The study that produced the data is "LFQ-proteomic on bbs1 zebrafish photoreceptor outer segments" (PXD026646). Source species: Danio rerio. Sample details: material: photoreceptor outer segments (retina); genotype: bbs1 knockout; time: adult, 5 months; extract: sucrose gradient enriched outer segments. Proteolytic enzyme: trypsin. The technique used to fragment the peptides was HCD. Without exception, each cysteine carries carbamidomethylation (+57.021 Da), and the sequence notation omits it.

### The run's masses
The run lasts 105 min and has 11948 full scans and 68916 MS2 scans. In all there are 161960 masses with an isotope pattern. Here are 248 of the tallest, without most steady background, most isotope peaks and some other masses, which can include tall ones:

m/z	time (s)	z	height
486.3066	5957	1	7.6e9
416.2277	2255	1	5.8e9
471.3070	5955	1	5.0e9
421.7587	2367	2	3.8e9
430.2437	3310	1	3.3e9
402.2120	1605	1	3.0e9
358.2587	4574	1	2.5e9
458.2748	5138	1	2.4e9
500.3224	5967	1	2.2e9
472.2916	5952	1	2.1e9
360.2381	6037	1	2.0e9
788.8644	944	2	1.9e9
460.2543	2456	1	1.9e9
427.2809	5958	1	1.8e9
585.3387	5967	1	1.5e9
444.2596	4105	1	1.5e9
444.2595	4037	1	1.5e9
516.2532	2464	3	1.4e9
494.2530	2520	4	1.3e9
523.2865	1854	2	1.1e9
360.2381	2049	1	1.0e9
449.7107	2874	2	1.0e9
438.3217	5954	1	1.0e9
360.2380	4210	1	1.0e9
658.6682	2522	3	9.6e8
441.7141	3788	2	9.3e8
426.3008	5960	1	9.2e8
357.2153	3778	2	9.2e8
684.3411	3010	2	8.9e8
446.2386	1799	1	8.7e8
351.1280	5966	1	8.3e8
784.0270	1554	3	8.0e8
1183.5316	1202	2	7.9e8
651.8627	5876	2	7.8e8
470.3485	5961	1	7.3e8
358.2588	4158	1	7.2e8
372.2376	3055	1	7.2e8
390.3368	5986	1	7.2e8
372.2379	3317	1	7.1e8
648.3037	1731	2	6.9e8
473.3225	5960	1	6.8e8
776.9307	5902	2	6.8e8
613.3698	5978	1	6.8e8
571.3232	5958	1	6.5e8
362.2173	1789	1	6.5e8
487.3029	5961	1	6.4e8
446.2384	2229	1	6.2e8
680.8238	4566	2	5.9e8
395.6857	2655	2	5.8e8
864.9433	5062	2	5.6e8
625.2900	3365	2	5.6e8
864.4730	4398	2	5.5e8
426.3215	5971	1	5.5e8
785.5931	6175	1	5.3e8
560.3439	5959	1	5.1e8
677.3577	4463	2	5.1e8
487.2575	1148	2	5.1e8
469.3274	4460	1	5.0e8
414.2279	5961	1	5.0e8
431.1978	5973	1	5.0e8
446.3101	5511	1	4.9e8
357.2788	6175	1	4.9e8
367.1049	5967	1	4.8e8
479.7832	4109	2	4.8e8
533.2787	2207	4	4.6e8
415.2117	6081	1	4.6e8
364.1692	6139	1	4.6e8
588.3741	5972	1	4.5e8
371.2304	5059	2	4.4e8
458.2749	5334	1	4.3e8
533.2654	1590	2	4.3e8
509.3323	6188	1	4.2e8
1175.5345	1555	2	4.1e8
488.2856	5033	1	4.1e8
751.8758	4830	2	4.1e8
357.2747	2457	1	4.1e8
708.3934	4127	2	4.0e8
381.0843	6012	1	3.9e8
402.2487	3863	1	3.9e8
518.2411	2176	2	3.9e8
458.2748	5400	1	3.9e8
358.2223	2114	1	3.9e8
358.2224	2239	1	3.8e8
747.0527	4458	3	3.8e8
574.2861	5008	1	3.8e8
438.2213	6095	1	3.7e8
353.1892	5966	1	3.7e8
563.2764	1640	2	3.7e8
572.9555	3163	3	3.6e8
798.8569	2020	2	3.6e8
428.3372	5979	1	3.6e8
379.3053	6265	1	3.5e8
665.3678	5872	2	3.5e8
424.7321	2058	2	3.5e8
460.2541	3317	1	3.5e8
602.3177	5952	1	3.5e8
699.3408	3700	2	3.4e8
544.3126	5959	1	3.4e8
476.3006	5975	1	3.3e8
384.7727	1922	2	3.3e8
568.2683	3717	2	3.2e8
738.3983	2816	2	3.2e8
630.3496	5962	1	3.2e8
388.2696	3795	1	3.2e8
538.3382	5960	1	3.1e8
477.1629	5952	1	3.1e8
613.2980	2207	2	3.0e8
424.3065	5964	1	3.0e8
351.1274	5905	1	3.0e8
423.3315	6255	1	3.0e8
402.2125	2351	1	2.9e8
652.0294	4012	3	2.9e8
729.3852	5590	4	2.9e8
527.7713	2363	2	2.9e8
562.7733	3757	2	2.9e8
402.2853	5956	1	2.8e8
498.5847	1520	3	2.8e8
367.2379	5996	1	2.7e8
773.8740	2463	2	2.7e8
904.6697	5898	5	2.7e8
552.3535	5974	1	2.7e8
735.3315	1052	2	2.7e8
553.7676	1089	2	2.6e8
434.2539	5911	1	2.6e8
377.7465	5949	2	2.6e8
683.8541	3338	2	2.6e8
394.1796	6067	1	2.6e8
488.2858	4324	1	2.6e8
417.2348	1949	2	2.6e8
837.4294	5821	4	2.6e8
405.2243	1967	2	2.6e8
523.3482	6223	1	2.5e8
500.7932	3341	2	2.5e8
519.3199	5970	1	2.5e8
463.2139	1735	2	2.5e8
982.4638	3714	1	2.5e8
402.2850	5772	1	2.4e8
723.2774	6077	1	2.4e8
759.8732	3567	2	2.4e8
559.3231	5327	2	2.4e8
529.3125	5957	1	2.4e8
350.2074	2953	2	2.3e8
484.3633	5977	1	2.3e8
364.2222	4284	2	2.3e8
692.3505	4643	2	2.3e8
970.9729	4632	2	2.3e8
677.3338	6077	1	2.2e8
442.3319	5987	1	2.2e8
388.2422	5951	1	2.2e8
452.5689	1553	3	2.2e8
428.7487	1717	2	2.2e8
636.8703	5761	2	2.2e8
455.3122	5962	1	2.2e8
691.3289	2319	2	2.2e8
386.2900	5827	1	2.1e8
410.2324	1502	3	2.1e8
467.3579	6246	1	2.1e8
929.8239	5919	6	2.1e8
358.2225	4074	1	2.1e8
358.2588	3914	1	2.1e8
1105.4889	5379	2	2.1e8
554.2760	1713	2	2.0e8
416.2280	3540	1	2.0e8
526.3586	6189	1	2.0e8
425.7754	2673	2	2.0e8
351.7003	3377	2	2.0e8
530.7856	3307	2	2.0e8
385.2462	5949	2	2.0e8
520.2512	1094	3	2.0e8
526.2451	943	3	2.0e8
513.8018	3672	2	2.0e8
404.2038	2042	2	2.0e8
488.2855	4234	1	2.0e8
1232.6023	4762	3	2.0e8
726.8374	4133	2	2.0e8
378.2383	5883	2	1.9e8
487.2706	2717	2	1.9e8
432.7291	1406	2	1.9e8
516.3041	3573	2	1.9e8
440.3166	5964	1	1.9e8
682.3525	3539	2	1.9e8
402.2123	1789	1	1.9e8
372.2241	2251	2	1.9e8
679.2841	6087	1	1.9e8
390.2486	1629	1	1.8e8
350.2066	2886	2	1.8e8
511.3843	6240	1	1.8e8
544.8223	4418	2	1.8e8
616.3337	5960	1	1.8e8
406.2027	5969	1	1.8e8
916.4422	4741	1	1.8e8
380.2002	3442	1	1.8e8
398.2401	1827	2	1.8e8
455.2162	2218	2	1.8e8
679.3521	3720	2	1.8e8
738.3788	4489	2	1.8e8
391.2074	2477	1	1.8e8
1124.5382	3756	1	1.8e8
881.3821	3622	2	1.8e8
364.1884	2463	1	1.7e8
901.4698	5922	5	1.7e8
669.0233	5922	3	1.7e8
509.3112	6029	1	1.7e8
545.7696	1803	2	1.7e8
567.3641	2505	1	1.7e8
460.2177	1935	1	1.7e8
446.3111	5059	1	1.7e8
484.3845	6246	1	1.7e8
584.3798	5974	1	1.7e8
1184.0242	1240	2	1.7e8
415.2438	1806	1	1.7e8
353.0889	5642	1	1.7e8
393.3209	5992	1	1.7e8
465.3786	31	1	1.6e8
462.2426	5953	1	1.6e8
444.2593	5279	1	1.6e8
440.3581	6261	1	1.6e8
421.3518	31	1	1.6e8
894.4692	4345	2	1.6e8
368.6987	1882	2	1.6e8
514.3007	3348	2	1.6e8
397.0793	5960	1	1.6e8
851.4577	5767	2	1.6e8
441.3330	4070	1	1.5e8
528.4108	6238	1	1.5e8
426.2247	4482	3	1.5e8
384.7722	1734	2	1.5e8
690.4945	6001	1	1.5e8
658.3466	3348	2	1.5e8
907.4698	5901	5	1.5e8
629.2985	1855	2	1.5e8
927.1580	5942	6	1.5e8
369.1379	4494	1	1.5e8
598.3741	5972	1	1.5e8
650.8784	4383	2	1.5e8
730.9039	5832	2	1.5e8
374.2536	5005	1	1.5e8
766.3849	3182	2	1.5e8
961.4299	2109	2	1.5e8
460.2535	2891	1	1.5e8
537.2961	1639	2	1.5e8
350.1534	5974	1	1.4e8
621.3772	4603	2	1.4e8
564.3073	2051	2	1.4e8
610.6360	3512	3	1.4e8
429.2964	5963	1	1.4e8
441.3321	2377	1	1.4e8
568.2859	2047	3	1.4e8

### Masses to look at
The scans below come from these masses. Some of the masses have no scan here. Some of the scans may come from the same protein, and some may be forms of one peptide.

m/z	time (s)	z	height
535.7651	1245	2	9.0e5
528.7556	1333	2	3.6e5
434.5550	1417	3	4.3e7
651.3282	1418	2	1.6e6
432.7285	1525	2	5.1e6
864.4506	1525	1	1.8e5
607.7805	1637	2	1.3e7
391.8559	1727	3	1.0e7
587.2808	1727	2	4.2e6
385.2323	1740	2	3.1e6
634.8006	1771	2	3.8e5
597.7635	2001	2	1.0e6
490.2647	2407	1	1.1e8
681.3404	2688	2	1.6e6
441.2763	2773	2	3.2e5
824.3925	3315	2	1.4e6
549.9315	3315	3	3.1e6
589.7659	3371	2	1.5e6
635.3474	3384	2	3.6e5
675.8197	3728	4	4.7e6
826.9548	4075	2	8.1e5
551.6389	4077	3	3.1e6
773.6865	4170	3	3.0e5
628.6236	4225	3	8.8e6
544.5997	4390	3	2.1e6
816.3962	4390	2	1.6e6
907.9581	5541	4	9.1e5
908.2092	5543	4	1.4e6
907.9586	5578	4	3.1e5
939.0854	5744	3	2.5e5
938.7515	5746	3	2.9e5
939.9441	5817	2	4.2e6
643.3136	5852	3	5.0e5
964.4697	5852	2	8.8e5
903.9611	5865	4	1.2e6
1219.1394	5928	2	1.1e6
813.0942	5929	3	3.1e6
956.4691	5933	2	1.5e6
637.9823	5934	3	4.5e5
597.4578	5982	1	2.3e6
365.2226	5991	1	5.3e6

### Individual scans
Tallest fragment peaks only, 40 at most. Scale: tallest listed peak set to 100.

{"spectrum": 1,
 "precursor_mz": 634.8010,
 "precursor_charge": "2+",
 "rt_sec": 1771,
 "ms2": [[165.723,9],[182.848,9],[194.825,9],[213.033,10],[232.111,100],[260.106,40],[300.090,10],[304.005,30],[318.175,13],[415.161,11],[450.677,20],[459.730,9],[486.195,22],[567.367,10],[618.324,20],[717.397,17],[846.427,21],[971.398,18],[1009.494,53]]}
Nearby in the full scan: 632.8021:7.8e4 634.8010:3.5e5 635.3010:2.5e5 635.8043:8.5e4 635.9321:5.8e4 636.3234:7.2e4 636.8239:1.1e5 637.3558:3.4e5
Putative IDs:
1. CVYEVTQANGK 0.99
Marked peaks: 232.111 (a2), 260.106 (b2), 318.175 (y3), 618.324 (y6), 717.397 (y7), 846.427 (y8), 1009.494 (y9)

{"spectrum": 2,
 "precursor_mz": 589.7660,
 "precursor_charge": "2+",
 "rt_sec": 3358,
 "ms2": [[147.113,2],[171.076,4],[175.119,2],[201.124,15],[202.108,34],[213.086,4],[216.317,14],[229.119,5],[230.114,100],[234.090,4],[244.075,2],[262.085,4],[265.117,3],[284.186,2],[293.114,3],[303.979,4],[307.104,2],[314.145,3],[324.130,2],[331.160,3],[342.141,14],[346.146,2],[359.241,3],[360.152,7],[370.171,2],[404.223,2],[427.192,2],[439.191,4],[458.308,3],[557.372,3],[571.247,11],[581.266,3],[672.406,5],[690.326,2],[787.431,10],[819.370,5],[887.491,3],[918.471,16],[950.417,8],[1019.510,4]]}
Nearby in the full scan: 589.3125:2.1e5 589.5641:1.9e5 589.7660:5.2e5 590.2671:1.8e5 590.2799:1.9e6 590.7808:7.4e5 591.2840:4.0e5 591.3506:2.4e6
Putative IDs:
1. DIMEDAIEDK 0.90
Marked peaks: 147.113 (y1), 201.124 (a2), 229.119 (b2), 360.152 (b3), 690.326 (y6), 819.370 (y7), 950.417 (y8)
Likely interfering peptide: CTMDDVVAIR, charge 2, m/z 590.28; its peaks: 175.119 (y1), 262.085 (b2), 359.241 (y3), 458.308 (y4), 557.372 (y5), 672.406 (y6), 787.431 (y7), 918.471 (y8)

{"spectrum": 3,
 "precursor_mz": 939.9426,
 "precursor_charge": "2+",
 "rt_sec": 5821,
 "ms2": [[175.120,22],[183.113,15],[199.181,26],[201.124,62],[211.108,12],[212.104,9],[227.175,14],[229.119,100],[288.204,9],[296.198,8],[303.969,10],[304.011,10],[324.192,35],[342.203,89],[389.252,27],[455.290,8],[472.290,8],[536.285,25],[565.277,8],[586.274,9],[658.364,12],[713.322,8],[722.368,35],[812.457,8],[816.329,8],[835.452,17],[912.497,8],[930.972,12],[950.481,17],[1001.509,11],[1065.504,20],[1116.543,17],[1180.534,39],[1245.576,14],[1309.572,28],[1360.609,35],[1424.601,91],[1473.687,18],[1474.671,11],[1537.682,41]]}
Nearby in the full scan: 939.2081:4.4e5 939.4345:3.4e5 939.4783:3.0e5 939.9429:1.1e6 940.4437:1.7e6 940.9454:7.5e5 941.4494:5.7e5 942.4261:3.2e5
Putative IDs:
1. EVLLDEDDDLWM(+15.99)TLR 0.99
Marked peaks: 175.120 (y1), 199.181 (internal LL-CO), 201.124 (a2), 211.108 (b2-H2O), 227.175 (internal LL), 229.119 (b2), 288.204 (y2), 324.192 (b3-H2O), 342.203 (b3), 389.252 (y3), 455.290 (b4), 472.290 (y4-CH4SO), 536.285 (y4), 658.364 (y5-CH4SO), 722.368 (y5), 835.452 (y6), 950.481 (y7), 1001.509 (y8-CH4SO), 1065.504 (y8), 1180.534 (y9), 1245.576 (y10-CH4SO), 1309.572 (y10), 1360.609 (y11-CH4SO), 1424.601 (y11), 1473.687 (y12-CH4SO), 1537.682 (y12)

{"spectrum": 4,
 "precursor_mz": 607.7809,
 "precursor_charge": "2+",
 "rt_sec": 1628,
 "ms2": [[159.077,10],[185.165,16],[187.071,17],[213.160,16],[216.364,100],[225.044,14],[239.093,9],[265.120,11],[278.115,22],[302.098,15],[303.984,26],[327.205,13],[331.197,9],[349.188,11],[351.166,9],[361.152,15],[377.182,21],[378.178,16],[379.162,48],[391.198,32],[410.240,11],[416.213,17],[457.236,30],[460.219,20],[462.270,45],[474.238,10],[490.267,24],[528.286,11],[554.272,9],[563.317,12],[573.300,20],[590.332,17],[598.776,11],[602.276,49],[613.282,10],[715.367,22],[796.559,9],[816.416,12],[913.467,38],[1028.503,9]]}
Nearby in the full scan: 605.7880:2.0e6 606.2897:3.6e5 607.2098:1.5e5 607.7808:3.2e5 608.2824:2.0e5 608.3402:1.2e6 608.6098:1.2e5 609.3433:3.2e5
Putative IDs:
1. ADDPTLGEGPDK 0.99
Marked peaks: 159.077 (a2), 187.071 (b2), 302.098 (b3), 416.213 (y4), 457.236 (y9^2+), 598.776 (parent-H2O^2+), 602.276 (y6), 613.282 (b6), 715.367 (y7), 816.416 (y8), 913.467 (y9), 1028.503 (y10)

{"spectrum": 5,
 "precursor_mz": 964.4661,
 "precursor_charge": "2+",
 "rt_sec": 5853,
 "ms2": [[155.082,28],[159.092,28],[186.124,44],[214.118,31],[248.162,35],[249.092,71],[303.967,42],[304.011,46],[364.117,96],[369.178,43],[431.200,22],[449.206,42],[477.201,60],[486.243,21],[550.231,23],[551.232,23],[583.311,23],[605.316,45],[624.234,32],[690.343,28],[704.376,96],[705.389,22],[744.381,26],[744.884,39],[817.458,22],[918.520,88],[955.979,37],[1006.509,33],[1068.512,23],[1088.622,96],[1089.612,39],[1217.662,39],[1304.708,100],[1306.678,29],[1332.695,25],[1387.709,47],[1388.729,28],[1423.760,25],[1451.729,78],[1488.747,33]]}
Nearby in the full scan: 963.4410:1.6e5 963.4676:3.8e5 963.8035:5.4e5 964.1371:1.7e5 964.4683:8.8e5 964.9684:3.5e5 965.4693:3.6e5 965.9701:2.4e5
Putative IDs:
1. M(+15.99)TDIM(+15.99)SEGITIVEDITK 0.99
Marked peaks: 248.162 (y2), 249.092 (b2), 364.117 (b3), 449.206 (a4), 477.201 (b4), 605.316 (y5), 624.234 (b5), 704.376 (y6), 817.458 (y7), 918.520 (y8), 1088.622 (y10), 1217.662 (y11), 1304.708 (y12), 1451.729 (y13)

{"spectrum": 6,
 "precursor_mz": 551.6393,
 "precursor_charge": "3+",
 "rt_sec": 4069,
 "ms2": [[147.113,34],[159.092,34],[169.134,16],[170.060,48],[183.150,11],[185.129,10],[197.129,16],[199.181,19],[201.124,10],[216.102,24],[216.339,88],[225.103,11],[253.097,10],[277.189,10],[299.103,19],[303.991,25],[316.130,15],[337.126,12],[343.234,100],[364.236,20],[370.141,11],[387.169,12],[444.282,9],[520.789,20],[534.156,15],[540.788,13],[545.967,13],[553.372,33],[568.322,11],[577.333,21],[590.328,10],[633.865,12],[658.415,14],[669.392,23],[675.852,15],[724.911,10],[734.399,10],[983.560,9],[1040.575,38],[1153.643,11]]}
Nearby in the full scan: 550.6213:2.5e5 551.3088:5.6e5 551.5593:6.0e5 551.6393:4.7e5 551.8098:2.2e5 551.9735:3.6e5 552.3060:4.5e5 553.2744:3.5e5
Putative IDs:
1. WEALIGSTHTITPVK 0.99
Marked peaks: 147.113 (y1), 159.092 (imm. W), 169.134 (internal PV-CO), 185.129 (internal AL), 197.129 (internal PV), 316.130 (b2), 343.234 (y3), 387.169 (b3), 444.282 (y4), 520.789 (y10^2+), 545.967 (parent-NH3^3+), 568.322 (y11-H2O^2+), 577.333 (y11^2+), 633.865 (y12^2+), 658.415 (y6), 669.392 (y13^2+), 724.911 (y14-H2O^2+), 983.560 (y9), 1040.575 (y10), 1153.643 (y11)

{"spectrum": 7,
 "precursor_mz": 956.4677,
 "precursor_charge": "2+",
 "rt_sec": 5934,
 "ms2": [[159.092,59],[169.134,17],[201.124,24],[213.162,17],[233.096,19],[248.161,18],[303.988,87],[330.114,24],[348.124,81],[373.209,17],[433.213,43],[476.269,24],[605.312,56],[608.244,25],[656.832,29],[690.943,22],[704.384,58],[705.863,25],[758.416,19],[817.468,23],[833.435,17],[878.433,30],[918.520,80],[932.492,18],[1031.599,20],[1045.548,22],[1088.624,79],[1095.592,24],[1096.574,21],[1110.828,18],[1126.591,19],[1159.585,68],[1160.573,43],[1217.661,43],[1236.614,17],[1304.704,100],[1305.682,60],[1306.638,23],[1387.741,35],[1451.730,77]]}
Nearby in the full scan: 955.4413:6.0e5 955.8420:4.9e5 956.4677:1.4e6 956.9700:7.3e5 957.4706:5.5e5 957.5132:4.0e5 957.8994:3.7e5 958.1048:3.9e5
Compared with scan 5, the neutral mass is about 16.00 Da lighter. Recurring here: that scan's y5, y6, y7, y8, y10, y11, y12 and y13. Shifted by that mass: that scan's b2 to 233.096, b3 to 348.124, b5 to 608.244.
Putative IDs:
1. MTDIM(+15.99)SEGITIVEDITK 0.99
Marked peaks: 213.162 (internal IV), 233.096 (b2), 248.161 (y2), 330.114 (b3-H2O), 348.124 (b3), 476.269 (y4), 605.312 (y5), 608.244 (b5), 704.384 (y6), 817.468 (y7), 918.520 (y8), 1031.599 (y9), 1088.624 (y10), 1217.661 (y11), 1304.704 (y12), 1387.741 (y13-CH4SO), 1451.730 (y13)

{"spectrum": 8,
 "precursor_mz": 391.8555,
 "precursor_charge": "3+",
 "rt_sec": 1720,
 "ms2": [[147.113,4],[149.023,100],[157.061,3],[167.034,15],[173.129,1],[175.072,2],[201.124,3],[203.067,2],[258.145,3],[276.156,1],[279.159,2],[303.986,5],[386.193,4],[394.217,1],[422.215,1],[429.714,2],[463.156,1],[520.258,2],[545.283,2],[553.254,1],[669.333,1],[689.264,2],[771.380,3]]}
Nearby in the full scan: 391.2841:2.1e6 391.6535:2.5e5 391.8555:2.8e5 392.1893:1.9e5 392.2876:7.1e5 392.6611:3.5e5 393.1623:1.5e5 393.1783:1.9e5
Putative IDs:
1. SDLSPEFHNK 0.90
Marked peaks: 147.113 (y1), 175.072 (a2), 203.067 (b2), 386.193 (y6^2+), 429.714 (y7^2+), 545.283 (y4), 771.380 (y6)

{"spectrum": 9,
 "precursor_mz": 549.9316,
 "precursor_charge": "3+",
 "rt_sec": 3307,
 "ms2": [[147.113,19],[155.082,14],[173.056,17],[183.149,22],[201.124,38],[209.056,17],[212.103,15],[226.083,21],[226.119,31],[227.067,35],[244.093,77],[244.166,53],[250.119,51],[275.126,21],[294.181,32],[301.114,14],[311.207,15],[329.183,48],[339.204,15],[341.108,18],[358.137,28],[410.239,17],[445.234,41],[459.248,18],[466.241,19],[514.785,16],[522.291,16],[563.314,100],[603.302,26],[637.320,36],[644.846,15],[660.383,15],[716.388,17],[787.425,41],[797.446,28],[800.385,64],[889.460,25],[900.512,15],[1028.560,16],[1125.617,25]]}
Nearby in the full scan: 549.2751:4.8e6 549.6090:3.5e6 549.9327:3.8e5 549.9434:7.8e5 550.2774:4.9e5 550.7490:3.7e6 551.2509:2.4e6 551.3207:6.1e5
Putative IDs:
1. DIM(+15.99)EDAIEDKLDPK 0.60
2. something unlisted 0.40
Marked peaks: 147.113 (y1), 201.124 (a2), 244.166 (y2), 358.137 (b3-H2O), 514.785 (y9^2+), 1028.560 (y9)
Likely interfering peptide: DGQYDLDFK, charge 2, m/z 550.75; its peaks: 173.056 (b2), 294.181 (y2), 301.114 (b3), 522.291 (y4), 637.320 (y5), 800.385 (y6)

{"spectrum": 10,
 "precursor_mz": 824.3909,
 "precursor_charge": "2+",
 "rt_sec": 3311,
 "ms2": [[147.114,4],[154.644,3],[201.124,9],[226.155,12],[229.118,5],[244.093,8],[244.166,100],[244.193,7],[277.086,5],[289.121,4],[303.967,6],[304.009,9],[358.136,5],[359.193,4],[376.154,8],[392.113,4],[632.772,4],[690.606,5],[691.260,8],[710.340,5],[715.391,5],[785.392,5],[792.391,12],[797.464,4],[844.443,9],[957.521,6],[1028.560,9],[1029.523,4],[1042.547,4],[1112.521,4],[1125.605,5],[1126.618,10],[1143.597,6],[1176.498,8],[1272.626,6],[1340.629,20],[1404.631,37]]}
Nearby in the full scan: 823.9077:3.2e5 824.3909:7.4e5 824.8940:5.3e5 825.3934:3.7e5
Putative IDs:
1. DIM(+15.99)EDAIEDKLDPK 0.99
Marked peaks: 147.114 (y1), 201.124 (a2), 226.155 (y2-H2O), 229.118 (b2), 244.166 (y2), 277.086 (internal M(+15.99)E), 358.136 (b3-H2O), 359.193 (y3), 376.154 (b3), 392.113 (internal M(+15.99)ED), 691.260 (b6), 710.340 (y12^2+), 715.391 (y6), 792.391 (parent-CH4SO^2+), 844.443 (y7), 957.521 (y8), 1028.560 (y9), 1143.597 (y10), 1176.498 (b10), 1272.626 (y11), 1340.629 (b12-CH4SO), 1404.631 (b12)

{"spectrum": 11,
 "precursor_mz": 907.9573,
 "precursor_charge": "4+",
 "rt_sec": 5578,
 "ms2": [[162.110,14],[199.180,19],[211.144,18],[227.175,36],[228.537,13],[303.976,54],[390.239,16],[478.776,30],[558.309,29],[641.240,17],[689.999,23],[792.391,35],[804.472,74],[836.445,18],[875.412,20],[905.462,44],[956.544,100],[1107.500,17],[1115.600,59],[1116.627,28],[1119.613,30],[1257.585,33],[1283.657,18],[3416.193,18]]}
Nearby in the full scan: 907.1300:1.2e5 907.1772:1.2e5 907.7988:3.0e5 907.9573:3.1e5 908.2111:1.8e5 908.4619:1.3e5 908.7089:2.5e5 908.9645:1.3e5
Putative IDs:
1. LLQHAQIPPEDSDIISNMAHM(+15.99)GVPIISEQATTR 0.35
2. LLQHAQIPPEDSDIISNM(+15.99)AHMGVPIISEQATTR 0.20
3. something unlisted 0.45
Marked peaks, taking the likeliest candidate: 199.180 (a2), 211.144 (internal IP), 227.175 (b2), 558.309 (y10^2+), 641.240 (internal PPEDSD), 792.391 (y7), 804.472 (b7), 905.462 (y8), 1115.600 (y10), 1257.585 (b23^2+)

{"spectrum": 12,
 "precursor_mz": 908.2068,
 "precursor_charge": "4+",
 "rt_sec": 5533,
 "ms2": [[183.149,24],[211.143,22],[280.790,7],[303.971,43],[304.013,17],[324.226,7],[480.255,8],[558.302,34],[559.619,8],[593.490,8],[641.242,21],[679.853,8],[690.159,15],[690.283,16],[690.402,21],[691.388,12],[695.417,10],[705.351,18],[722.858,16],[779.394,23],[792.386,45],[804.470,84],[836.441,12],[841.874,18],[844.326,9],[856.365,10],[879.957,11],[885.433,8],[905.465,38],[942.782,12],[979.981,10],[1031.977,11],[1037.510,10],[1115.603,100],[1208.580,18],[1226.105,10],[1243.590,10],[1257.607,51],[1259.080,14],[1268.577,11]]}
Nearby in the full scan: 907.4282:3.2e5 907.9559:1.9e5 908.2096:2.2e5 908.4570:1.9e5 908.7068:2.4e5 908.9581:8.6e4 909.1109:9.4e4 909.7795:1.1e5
Putative IDs:
1. LLQHAQIPPEDSDIISNMAHM(+15.99)GVPIISEQATTR via the M+1 peak 0.60
2. LLQHAQIPPEDSDIISNM(+15.99)AHMGVPIISEQATTR via the M+1 peak 0.30
Marked peaks, taking the likeliest candidate: 183.149 (internal IP-CO), 211.143 (internal IP), 324.226 (internal PII), 558.302 (y10^2+), 641.242 (internal PPEDSD), 691.388 (b6), 705.351 (y6), 722.858 (b13^2+), 779.394 (b14^2+), 792.386 (y7), 804.470 (b7), 905.465 (y8), 979.981 (y18^2+), 1037.510 (b19^2+), 1115.603 (y10), 1257.607 (b23^2+)

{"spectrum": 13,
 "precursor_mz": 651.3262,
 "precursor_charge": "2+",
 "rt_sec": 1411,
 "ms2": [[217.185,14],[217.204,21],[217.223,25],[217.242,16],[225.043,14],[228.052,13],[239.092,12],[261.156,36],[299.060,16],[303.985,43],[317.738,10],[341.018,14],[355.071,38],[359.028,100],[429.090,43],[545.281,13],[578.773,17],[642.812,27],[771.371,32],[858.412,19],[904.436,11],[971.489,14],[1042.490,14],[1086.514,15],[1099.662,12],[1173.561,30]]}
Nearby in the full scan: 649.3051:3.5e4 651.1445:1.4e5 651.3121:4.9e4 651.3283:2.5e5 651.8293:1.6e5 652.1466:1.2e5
Putative IDs:
1. KSDLSPEFHNK 0.99
Marked peaks: 261.156 (y2), 545.281 (y4), 578.773 (y10-NH3^2+), 642.812 (parent-NH3^2+), 771.371 (y6), 858.412 (y7), 904.436 (b8), 971.489 (y8), 1086.514 (y9), 1173.561 (y10)

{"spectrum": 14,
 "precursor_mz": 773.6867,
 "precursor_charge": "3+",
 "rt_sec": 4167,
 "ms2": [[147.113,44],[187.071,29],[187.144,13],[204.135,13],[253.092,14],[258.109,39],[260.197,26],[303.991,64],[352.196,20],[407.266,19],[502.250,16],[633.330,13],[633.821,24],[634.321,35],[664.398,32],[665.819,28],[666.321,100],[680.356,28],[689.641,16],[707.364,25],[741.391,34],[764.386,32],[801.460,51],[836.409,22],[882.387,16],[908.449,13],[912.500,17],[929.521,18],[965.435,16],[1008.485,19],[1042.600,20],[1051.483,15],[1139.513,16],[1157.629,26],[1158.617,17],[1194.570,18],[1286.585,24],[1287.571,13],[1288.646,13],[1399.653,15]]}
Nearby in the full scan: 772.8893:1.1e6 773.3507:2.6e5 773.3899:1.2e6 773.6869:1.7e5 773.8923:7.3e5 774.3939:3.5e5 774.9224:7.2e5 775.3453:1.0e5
Putative IDs:
1. VAAHQAEEESEETAENFLEGK via the M+1 peak 0.85
2. something unlisted 0.15
Marked peaks: 147.113 (y1), 204.135 (y2), 707.364 (y6), 836.409 (y7), 965.435 (b9), 1008.485 (y9)

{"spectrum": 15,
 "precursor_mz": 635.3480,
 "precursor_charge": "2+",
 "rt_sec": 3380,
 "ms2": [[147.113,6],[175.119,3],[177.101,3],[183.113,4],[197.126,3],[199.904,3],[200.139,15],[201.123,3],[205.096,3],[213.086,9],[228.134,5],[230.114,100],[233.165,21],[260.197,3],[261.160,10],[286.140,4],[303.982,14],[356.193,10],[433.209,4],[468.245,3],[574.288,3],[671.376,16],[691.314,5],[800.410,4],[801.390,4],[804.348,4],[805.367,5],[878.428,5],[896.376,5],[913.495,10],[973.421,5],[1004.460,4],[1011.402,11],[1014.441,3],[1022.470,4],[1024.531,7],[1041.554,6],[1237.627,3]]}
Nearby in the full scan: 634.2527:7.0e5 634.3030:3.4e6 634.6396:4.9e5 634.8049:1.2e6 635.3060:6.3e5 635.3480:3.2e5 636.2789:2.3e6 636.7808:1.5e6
Putative IDs:
1. NLQLEPQLEGK via the M+1 peak 0.99
Marked peaks: 147.113 (y1), 200.139 (a2), 228.134 (b2), 356.193 (b3), 468.245 (internal QLEP), 671.376 (y6), 800.410 (y7), 913.495 (y8), 1024.531 (y9-NH3), 1041.554 (y9)

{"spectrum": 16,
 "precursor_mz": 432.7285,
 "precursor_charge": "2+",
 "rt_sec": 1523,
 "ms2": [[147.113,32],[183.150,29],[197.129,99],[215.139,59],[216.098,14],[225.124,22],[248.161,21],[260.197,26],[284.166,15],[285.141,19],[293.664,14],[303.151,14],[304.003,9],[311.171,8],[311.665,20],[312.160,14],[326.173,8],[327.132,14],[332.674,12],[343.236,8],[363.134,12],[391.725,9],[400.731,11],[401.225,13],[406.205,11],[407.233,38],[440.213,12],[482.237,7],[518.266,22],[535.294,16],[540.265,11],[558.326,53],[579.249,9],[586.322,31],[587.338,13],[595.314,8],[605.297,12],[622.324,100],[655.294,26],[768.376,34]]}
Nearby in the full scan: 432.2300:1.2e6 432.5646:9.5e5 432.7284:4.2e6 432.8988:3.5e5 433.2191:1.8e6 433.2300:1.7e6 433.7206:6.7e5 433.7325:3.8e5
Putative IDs:
1. ELSQM(+15.99)LK 0.99
Marked peaks: 147.113 (y1), 215.139 (a2), 216.098 (internal SQ), 225.124 (b2-H2O), 260.197 (y2), 303.151 (y5-NH3^2+), 311.665 (y5^2+), 343.236 (y3-CH4SO), 363.134 (internal SQM(+15.99)), 400.731 (parent-CH4SO^2+), 407.233 (y3), 440.213 (b4-H2O), 518.266 (y4-NH3), 535.294 (y4), 558.326 (y5-CH4SO), 605.297 (y5-NH3), 622.324 (y5)

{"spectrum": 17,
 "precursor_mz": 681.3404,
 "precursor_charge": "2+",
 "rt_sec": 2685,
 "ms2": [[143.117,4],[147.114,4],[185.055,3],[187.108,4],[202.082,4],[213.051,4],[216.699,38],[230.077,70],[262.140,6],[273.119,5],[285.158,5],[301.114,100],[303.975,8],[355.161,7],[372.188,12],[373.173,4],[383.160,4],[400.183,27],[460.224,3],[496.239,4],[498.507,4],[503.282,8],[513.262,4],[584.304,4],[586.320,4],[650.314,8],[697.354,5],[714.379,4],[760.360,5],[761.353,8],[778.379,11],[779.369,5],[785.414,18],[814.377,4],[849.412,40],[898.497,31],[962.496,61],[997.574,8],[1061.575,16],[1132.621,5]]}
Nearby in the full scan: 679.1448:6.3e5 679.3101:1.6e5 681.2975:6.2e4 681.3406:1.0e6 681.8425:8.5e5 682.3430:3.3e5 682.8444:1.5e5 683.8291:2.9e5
Putative IDs:
1. DNAVLAQM(+15.99)LQDK 0.99
Marked peaks: 147.114 (y1), 202.082 (a2), 213.051 (b2-NH3), 230.077 (b2), 262.140 (y2), 273.119 (a3), 285.158 (internal NAV), 301.114 (b3), 372.188 (y3-H2O), 373.173 (y3-NH3), 383.160 (b4-NH3), 400.183 (b4), 460.224 (internal LAQM(+15.99)), 496.239 (b5-NH3), 503.282 (y4), 513.262 (b5), 584.304 (b6), 586.320 (y5-CH4SO), 650.314 (y5), 714.379 (y6-CH4SO), 760.360 (y6-H2O), 761.353 (y6-NH3), 778.379 (y6), 785.414 (y7-CH4SO), 849.412 (y7), 898.497 (y8-CH4SO), 962.496 (y8), 997.574 (y9-CH4SO), 1061.575 (y9)

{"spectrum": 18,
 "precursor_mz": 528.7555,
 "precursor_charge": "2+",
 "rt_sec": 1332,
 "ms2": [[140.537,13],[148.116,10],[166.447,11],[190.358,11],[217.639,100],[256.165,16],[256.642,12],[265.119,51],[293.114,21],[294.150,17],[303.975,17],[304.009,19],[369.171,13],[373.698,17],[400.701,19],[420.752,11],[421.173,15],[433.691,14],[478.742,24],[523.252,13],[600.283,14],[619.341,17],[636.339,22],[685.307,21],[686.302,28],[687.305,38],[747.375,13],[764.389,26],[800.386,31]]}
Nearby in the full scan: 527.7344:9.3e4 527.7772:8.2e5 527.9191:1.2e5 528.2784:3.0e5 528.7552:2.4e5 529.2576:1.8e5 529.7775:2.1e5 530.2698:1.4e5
Putative IDs:
1. YEQLTQM(+15.99)K 0.99
Marked peaks: 265.119 (a2), 293.114 (b2), 294.150 (y2), 373.698 (y6-H2O^2+), 421.173 (b3), 523.252 (y4), 636.339 (y5), 747.375 (y6-NH3), 764.389 (y6)

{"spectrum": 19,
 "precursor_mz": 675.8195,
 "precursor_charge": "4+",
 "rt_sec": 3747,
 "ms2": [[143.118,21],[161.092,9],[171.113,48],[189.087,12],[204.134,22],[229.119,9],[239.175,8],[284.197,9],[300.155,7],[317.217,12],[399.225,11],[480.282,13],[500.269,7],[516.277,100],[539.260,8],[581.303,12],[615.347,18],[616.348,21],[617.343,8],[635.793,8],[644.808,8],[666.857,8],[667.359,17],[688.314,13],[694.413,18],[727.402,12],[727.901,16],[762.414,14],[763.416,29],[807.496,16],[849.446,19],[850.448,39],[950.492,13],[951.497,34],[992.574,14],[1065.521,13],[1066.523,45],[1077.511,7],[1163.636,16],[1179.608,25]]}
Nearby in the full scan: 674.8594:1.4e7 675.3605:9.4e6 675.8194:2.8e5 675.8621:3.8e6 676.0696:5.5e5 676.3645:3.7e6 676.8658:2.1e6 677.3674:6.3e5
Putative IDs:
1. HLQHADFLDPNAAPEDQLPAEEDK 0.60
2. something unlisted 0.40
Marked peaks: 539.260 (b9^2+), 635.793 (y11^2+), 644.808 (b11^2+), 688.314 (y6), 1077.511 (b9)
Likely interfering peptide: TSGNGQLTLYLGK, charge 2, m/z 676.36; its peaks: 189.087 (b2), 204.134 (y2), 317.217 (y3), 480.282 (y4), 694.413 (y6), 807.496 (y7), 992.574 (y9), 1163.636 (y11)

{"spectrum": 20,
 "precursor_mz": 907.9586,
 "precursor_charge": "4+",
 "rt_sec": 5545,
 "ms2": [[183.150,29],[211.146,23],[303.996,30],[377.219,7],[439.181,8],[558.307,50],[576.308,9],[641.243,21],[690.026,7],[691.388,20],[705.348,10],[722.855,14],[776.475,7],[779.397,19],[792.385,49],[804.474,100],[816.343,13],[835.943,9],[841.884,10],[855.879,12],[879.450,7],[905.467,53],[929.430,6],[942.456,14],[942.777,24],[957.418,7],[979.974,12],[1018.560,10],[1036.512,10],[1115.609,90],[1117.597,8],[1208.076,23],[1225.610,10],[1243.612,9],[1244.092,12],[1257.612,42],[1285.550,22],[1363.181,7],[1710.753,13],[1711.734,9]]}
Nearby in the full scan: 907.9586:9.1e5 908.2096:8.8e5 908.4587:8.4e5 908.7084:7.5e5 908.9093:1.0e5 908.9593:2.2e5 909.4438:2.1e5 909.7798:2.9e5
Putative IDs:
1. LLQHAQIPPEDSDIISNMAHM(+15.99)GVPIISEQATTR 0.55
2. LLQHAQIPPEDSDIISNM(+15.99)AHMGVPIISEQATTR 0.35
Marked peaks, taking the likeliest candidate: 183.150 (internal IP-CO), 211.146 (internal IP), 377.219 (y3), 439.181 (internal PPED), 558.307 (y10^2+), 576.308 (y5), 641.243 (internal PPEDSD), 691.388 (b6), 705.348 (y6), 722.855 (b13^2+), 776.475 (a7), 779.397 (b14^2+), 792.385 (y7), 804.474 (b7), 835.943 (b15^2+), 879.450 (b16^2+), 905.467 (y8), 942.456 (y26^3+), 979.974 (y18^2+), 1018.560 (y9), 1036.512 (y19^2+), 1115.609 (y10), 1208.076 (b22^2+), 1225.610 (b11-NH3), 1257.612 (b23^2+)

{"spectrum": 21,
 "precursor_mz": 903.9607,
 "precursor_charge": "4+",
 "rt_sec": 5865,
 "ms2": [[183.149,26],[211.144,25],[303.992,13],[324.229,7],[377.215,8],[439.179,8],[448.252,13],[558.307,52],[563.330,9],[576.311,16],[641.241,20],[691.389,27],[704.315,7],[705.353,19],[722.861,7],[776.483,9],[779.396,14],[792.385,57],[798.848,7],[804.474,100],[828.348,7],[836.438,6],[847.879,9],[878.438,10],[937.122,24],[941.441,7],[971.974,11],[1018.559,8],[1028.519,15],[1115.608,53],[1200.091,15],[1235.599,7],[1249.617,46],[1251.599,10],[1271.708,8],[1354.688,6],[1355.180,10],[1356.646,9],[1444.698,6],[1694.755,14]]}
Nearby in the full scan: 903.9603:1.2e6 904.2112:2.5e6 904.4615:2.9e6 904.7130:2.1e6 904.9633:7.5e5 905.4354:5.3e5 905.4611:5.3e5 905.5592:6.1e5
Putative IDs:
1. LLQHAQIPPEDSDIISNMAHMGVPIISEQATTR 0.99
Marked peaks: 183.149 (internal IP-CO), 211.144 (internal IP), 324.229 (internal PII), 377.215 (y3), 448.252 (y4), 558.307 (y10^2+), 563.330 (b5), 576.311 (y5), 641.241 (internal PPEDSD), 691.389 (b6), 705.353 (y6), 722.861 (b13^2+), 776.483 (a7), 779.396 (b14^2+), 792.385 (y7), 804.474 (b7), 937.122 (y26^3+), 971.974 (y18^2+), 1018.559 (y9), 1028.519 (y19^2+), 1115.608 (y10), 1249.617 (b23^2+), 1271.708 (y12), 1354.688 (b25^2+), 1355.180 (b25^2+ isotope), 1356.646 (y25^2+), 1444.698 (b13)

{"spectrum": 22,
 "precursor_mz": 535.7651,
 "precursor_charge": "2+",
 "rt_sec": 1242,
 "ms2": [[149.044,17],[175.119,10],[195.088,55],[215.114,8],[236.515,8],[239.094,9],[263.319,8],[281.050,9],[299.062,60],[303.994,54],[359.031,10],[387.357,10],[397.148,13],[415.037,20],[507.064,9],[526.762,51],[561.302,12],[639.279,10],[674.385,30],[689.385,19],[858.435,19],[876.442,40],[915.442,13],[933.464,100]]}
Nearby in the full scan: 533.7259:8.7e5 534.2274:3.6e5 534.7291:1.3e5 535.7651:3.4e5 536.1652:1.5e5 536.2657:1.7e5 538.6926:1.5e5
Putative IDs:
1. HGSDIETVGR 0.99
Marked peaks: 175.119 (y1), 195.088 (b2), 215.114 (y2-NH3), 397.148 (b4), 526.762 (parent-H2O^2+), 561.302 (y5), 639.279 (b6), 674.385 (y6), 858.435 (y8-H2O), 876.442 (y8), 933.464 (y9)

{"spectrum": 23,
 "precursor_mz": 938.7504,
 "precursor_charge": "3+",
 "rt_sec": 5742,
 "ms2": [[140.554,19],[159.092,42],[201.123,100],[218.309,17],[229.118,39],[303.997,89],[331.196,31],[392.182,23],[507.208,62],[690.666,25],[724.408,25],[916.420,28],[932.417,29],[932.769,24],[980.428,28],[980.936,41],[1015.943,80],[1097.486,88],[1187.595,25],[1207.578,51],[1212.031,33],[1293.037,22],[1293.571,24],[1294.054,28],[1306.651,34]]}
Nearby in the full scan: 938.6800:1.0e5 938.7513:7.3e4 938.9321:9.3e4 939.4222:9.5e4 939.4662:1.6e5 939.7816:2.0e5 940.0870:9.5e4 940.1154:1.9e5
Putative IDs:
1. DIYDIYAEYEDDEEDRLFSTPSK via the M+1 peak 0.90
Marked peaks: 201.123 (a2), 229.118 (b2), 331.196 (y3), 392.182 (b3), 507.208 (b4), 932.417 (parent-H2O^3+), 980.428 (y16^2+), 980.936 (y16^2+ isotope), 1015.943 (y17^2+), 1097.486 (y18^2+)

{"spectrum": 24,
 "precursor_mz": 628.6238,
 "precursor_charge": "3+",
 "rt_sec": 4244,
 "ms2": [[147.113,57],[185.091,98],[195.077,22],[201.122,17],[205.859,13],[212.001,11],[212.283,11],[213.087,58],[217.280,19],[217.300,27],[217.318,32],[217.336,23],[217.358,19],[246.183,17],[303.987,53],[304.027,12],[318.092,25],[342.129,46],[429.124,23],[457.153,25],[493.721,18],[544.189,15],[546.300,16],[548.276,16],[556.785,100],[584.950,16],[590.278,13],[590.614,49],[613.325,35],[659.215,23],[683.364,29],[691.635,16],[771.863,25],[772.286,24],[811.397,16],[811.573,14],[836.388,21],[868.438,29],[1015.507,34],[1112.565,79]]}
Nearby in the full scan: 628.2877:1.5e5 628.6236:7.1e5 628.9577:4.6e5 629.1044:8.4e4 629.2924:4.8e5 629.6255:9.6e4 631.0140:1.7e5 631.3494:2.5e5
Putative IDs:
1. DPEDSDLPFGQHNWVK 0.98
Marked peaks: 147.113 (y1), 185.091 (a2), 195.077 (b2-H2O), 213.087 (b2), 246.183 (y2), 318.092 (internal DSD), 342.129 (b3), 457.153 (b4), 544.189 (b5), 546.300 (y4), 548.276 (y9-NH3^2+), 556.785 (y9^2+), 590.278 (y15^3+), 613.325 (y10^2+), 659.215 (b6), 683.364 (y5), 771.863 (y13^2+), 772.286 (b7), 836.388 (y14^2+), 868.438 (y7), 1015.507 (y8), 1112.565 (y9)

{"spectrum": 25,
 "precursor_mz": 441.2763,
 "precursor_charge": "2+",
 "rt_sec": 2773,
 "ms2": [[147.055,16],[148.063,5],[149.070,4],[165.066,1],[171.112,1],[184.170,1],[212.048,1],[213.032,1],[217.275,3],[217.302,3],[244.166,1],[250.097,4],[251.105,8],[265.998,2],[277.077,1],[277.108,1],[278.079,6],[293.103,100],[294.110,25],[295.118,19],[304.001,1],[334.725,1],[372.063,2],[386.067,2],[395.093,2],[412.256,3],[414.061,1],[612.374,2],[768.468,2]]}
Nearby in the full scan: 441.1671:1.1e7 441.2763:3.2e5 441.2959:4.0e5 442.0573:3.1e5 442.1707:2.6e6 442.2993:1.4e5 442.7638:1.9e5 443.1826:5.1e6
Putative IDs:
1. LGVTVPAPK 0.90
Marked peaks: 171.112 (b2), 244.166 (y2), 412.256 (y4), 612.374 (y6), 768.468 (y8)

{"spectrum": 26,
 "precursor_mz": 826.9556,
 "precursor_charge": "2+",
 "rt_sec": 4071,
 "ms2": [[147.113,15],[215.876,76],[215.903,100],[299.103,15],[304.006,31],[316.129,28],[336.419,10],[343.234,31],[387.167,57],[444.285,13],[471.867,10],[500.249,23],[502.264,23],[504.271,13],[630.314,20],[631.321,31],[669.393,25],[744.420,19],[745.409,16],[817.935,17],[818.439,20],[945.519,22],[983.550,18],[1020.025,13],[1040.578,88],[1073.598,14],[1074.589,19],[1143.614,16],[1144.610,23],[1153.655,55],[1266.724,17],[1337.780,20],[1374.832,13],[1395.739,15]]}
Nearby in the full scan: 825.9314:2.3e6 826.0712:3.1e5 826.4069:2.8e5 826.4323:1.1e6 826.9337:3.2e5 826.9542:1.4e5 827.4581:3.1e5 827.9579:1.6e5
The same neutral mass as scan 6, in a different charge state and at about the same time. Shared peaks include scan 6's b3, y1, y3, y4, y9, y10, y11 and y13^2+.
Putative IDs:
1. WEALIGSTHTITPVK 0.99
Marked peaks: 147.113 (y1), 316.129 (b2), 343.234 (y3), 387.167 (b3), 444.285 (y4), 500.249 (b4), 669.393 (y13^2+), 818.439 (parent-NH3^2+), 983.550 (y9), 1040.578 (y10), 1153.655 (y11), 1337.780 (y13)

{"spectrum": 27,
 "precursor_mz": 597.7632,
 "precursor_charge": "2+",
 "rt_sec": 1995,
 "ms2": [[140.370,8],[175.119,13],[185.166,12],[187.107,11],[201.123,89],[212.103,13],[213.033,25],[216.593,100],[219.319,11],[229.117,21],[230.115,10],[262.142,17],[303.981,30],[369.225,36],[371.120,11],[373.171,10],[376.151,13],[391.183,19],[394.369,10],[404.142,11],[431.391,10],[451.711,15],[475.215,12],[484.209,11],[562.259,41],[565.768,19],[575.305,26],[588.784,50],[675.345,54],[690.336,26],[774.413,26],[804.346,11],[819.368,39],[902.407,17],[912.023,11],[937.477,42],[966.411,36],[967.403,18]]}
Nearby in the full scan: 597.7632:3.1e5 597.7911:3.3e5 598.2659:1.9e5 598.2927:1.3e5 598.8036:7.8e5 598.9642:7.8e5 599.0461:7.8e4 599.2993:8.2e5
Relative to scan 2, this peptide measures about 15.99 Da heavier. Shared peaks include scan 2's b2, y6 and y7. Moved by the same mass: scan 2's b3 to 376.151, y8 to 966.411.
Putative IDs:
1. DIM(+15.99)EDAIEDK 0.99
Marked peaks: 201.123 (a2), 229.117 (b2), 262.142 (y2), 373.171 (y3-H2O), 376.151 (b3), 391.183 (y3), 565.768 (parent-CH4SO^2+), 575.305 (y5), 690.336 (y6), 804.346 (b7), 819.368 (y7), 902.407 (y8-CH4SO), 966.411 (y8)

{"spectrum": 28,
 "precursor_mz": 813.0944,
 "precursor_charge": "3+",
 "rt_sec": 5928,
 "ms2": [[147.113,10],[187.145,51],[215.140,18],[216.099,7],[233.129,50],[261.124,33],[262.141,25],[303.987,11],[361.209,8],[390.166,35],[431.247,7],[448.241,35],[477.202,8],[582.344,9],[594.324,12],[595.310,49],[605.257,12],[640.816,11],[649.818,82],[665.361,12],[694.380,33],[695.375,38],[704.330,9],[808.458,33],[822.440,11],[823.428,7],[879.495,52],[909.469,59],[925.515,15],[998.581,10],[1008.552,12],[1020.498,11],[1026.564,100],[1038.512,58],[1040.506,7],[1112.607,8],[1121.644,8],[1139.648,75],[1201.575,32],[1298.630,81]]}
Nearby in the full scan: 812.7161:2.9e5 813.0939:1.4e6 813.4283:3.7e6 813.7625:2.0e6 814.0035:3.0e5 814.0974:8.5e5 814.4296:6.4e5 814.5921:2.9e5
Putative IDs:
1. TLTEIHIAFLPYESQVFSVDK 0.99
Marked peaks: 147.113 (y1), 187.145 (a2), 215.140 (b2), 216.099 (internal SQ), 233.129 (internal PY-CO), 261.124 (internal PY), 262.141 (y2), 361.209 (y3), 390.166 (internal PYE), 431.247 (b8-H2O^2+), 448.241 (y4), 477.202 (internal PYES), 595.310 (y5), 605.257 (internal PYESQ), 640.816 (y11-H2O^2+), 649.818 (y11^2+), 694.380 (y6), 695.375 (b6), 704.330 (internal PYESQV), 808.458 (b7), 822.440 (y7), 879.495 (b8), 909.469 (y8), 1008.552 (b9-H2O), 1020.498 (y9-H2O), 1026.564 (b9), 1038.512 (y9), 1121.644 (b10-H2O), 1139.648 (b10), 1201.575 (y10), 1298.630 (y11)

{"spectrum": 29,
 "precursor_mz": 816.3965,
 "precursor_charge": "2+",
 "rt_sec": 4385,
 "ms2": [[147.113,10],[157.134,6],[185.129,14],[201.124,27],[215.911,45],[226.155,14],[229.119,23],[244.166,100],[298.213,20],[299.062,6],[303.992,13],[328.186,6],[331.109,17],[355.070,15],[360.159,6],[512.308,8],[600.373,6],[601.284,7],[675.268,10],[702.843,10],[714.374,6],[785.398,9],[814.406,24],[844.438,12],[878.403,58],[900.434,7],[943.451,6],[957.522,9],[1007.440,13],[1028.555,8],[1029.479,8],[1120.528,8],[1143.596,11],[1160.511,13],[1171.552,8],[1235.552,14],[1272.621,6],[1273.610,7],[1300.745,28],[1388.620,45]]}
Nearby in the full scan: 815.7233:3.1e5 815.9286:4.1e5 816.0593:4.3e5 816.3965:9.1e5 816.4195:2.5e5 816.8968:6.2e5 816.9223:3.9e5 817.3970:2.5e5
Against scan 10, the neutral mass is about 15.99 Da lighter. Recurring here: that scan's b2, y1, y2, y7, y8, y9, y10 and y11. Shifted by that mass: scan 10's b3 to 360.159, b6 to 675.268, b10 to 1160.511, b12 to 1388.620.
Putative IDs:
1. DIMEDAIEDKLDPK 0.99
Marked peaks: 147.113 (y1), 201.124 (a2), 226.155 (y2-H2O), 229.119 (b2), 244.166 (y2), 360.159 (b3), 600.373 (y5), 675.268 (b6), 844.438 (y7), 957.522 (y8), 1028.555 (y9), 1143.596 (y10), 1160.511 (b10), 1272.621 (y11), 1273.610 (b11), 1388.620 (b12)
Likely interfering peptide: ALLVDLEPGTM(+15.99)DSVR, charge 2, m/z 816.42; its peaks: 185.129 (b2), 298.213 (b3), 512.308 (b5), 878.403 (y8), 1007.440 (y9), 1120.528 (y10), 1235.552 (y11)

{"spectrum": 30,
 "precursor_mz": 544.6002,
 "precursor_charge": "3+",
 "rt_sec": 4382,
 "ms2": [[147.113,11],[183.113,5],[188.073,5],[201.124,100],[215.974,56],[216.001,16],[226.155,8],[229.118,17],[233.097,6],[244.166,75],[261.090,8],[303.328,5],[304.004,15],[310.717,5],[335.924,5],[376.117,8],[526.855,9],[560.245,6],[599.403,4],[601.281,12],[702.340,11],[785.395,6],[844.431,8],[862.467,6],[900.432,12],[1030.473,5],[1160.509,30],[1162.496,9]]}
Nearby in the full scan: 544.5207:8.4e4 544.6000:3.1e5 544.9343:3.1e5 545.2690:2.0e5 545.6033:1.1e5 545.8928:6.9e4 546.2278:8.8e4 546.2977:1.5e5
The same neutral mass as scan 29, in a different charge state and at about the same time. Recurring here: scan 29's b2, b10, y1 and y2.
Putative IDs:
1. DIMEDAIEDKLDPK 0.90
Marked peaks: 147.113 (y1), 201.124 (a2), 226.155 (y2-H2O), 229.118 (b2), 233.097 (internal ME-CO), 244.166 (y2), 261.090 (internal ME), 376.117 (internal MED), 702.340 (y12^2+), 1160.509 (b10)

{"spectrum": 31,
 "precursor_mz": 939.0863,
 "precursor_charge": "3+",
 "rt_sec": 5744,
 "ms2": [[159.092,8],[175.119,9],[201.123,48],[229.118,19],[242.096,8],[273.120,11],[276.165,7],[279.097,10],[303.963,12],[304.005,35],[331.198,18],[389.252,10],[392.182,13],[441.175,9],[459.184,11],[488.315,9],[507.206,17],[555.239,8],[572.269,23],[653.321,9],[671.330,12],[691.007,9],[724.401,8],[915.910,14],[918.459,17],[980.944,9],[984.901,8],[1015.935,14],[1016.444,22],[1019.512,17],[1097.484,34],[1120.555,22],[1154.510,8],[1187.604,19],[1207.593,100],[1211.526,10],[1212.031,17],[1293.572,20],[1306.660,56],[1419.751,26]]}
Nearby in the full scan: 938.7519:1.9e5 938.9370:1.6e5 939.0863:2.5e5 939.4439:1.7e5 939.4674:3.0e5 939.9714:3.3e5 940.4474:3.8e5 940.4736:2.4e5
Putative IDs:
1. DIYDIYAEYEDDEEDRLFSTPSK via the M+2 peak 0.90
Marked peaks: 201.123 (a2), 229.118 (b2), 331.198 (y3), 392.182 (b3), 507.206 (b4), 915.910 (y15^2+), 1015.935 (y17^2+), 1016.444 (y17^2+ isotope), 1097.484 (y18^2+), 1211.526 (y20^2+), 1212.031 (y20^2+ isotope)

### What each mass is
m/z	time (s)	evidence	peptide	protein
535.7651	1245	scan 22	HGSDIETVGR	kcnv2a
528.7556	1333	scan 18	YEQLTQM(+15.99)K	vps37a
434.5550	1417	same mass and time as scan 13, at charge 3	KSDLSPEFHNK	cox7b
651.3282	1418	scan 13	KSDLSPEFHNK	cox7b
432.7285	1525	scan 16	ELSQM(+15.99)LK	stxbp1b
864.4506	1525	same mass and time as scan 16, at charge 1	ELSQM(+15.99)LK	stxbp1b
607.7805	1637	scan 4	ADDPTLGEGPDK	stxbp1b
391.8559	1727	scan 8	SDLSPEFHNK	cox7b
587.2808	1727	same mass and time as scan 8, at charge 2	SDLSPEFHNK	cox7b
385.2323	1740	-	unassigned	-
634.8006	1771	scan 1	CVYEVTQANGK	stxbp1b
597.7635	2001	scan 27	DIM(+15.99)EDAIEDK	stxbp1b
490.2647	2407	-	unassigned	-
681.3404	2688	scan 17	DNAVLAQM(+15.99)LQDK	stxbp1b
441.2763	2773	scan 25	LGVTVPAPK	kcnv2a
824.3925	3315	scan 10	DIM(+15.99)EDAIEDKLDPK	stxbp1b
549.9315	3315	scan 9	DIM(+15.99)EDAIEDKLDPK (uncertain)	stxbp1b, if the peptide is right
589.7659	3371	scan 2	DIMEDAIEDK	stxbp1b
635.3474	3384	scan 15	NLQLEPQLEGK via the M+1 peak	vps37a
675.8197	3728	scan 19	HLQHADFLDPNAAPEDQLPAEEDK (uncertain)	stxbp1b, if the peptide is right
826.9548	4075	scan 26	WEALIGSTHTITPVK	stxbp1b
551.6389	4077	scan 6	WEALIGSTHTITPVK	stxbp1b
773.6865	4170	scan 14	VAAHQAEEESEETAENFLEGK via the M+1 peak	vps37a
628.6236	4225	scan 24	DPEDSDLPFGQHNWVK	kcnv2a
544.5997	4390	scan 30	DIMEDAIEDKLDPK	stxbp1b
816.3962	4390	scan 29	DIMEDAIEDKLDPK	stxbp1b
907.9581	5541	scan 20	LLQHAQIPPEDSDIISNMAHM(+15.99)GVPIISEQATTR (site uncertain)	stxbp1b
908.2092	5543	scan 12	LLQHAQIPPEDSDIISNMAHM(+15.99)GVPIISEQATTR via the M+1 peak (site uncertain)	stxbp1b
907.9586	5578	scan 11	LLQHAQIPPEDSDIISNMAHM(+15.99)GVPIISEQATTR (only a guess)	stxbp1b, if the peptide is right
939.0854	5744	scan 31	DIYDIYAEYEDDEEDRLFSTPSK via the M+2 peak	kcnv2a
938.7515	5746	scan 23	DIYDIYAEYEDDEEDRLFSTPSK via the M+1 peak	kcnv2a
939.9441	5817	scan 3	EVLLDEDDDLWM(+15.99)TLR	stxbp1b
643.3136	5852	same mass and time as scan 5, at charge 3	M(+15.99)TDIM(+15.99)SEGITIVEDITK	stxbp1b
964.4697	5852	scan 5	M(+15.99)TDIM(+15.99)SEGITIVEDITK	stxbp1b
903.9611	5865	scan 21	LLQHAQIPPEDSDIISNMAHMGVPIISEQATTR	stxbp1b
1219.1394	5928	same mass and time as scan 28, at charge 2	TLTEIHIAFLPYESQVFSVDK	stxbp1b
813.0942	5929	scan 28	TLTEIHIAFLPYESQVFSVDK	stxbp1b
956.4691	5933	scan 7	MTDIM(+15.99)SEGITIVEDITK	stxbp1b
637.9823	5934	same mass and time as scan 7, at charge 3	MTDIM(+15.99)SEGITIVEDITK	stxbp1b
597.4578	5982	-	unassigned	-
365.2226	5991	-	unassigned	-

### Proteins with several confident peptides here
- Scans 1, 2, 3, 4, 5, 6, 7, 10, 12, 16, 17, 20, 21, 26, 27, 28, 29 and 30: 11 peptides of Syntaxin-binding protein 1 (stxbp1b, A2BGE0). These scans cover residues 47-63, 129-149, 197-208, 214-225, 278-292, 326-332, 426-458, 485-498 and 553-578 of its 605 residues. Scans 9, 11 and 19 may belong here too.
- Scans 8 and 13: 2 peptides of Cytochrome c oxidase subunit 7B, mitochondrial (cox7b, B3DJA6). These scans cover residues 58-68 of its 111 residues.
- Scans 14, 15 and 18: 3 peptides of Vacuolar protein sorting-associated protein 37A (vps37a, Q6TH08). These scans cover residues 273-283, 291-298 and 326-346 of its 387 residues.
- Scans 22, 23, 24, 25 and 31: 4 peptides of Potassium voltage-gated channel subfamily V member 2 (kcnv2a, F1Q6N3). These scans cover residues 17-41, 52-74 and 345-354 of its 518 residues.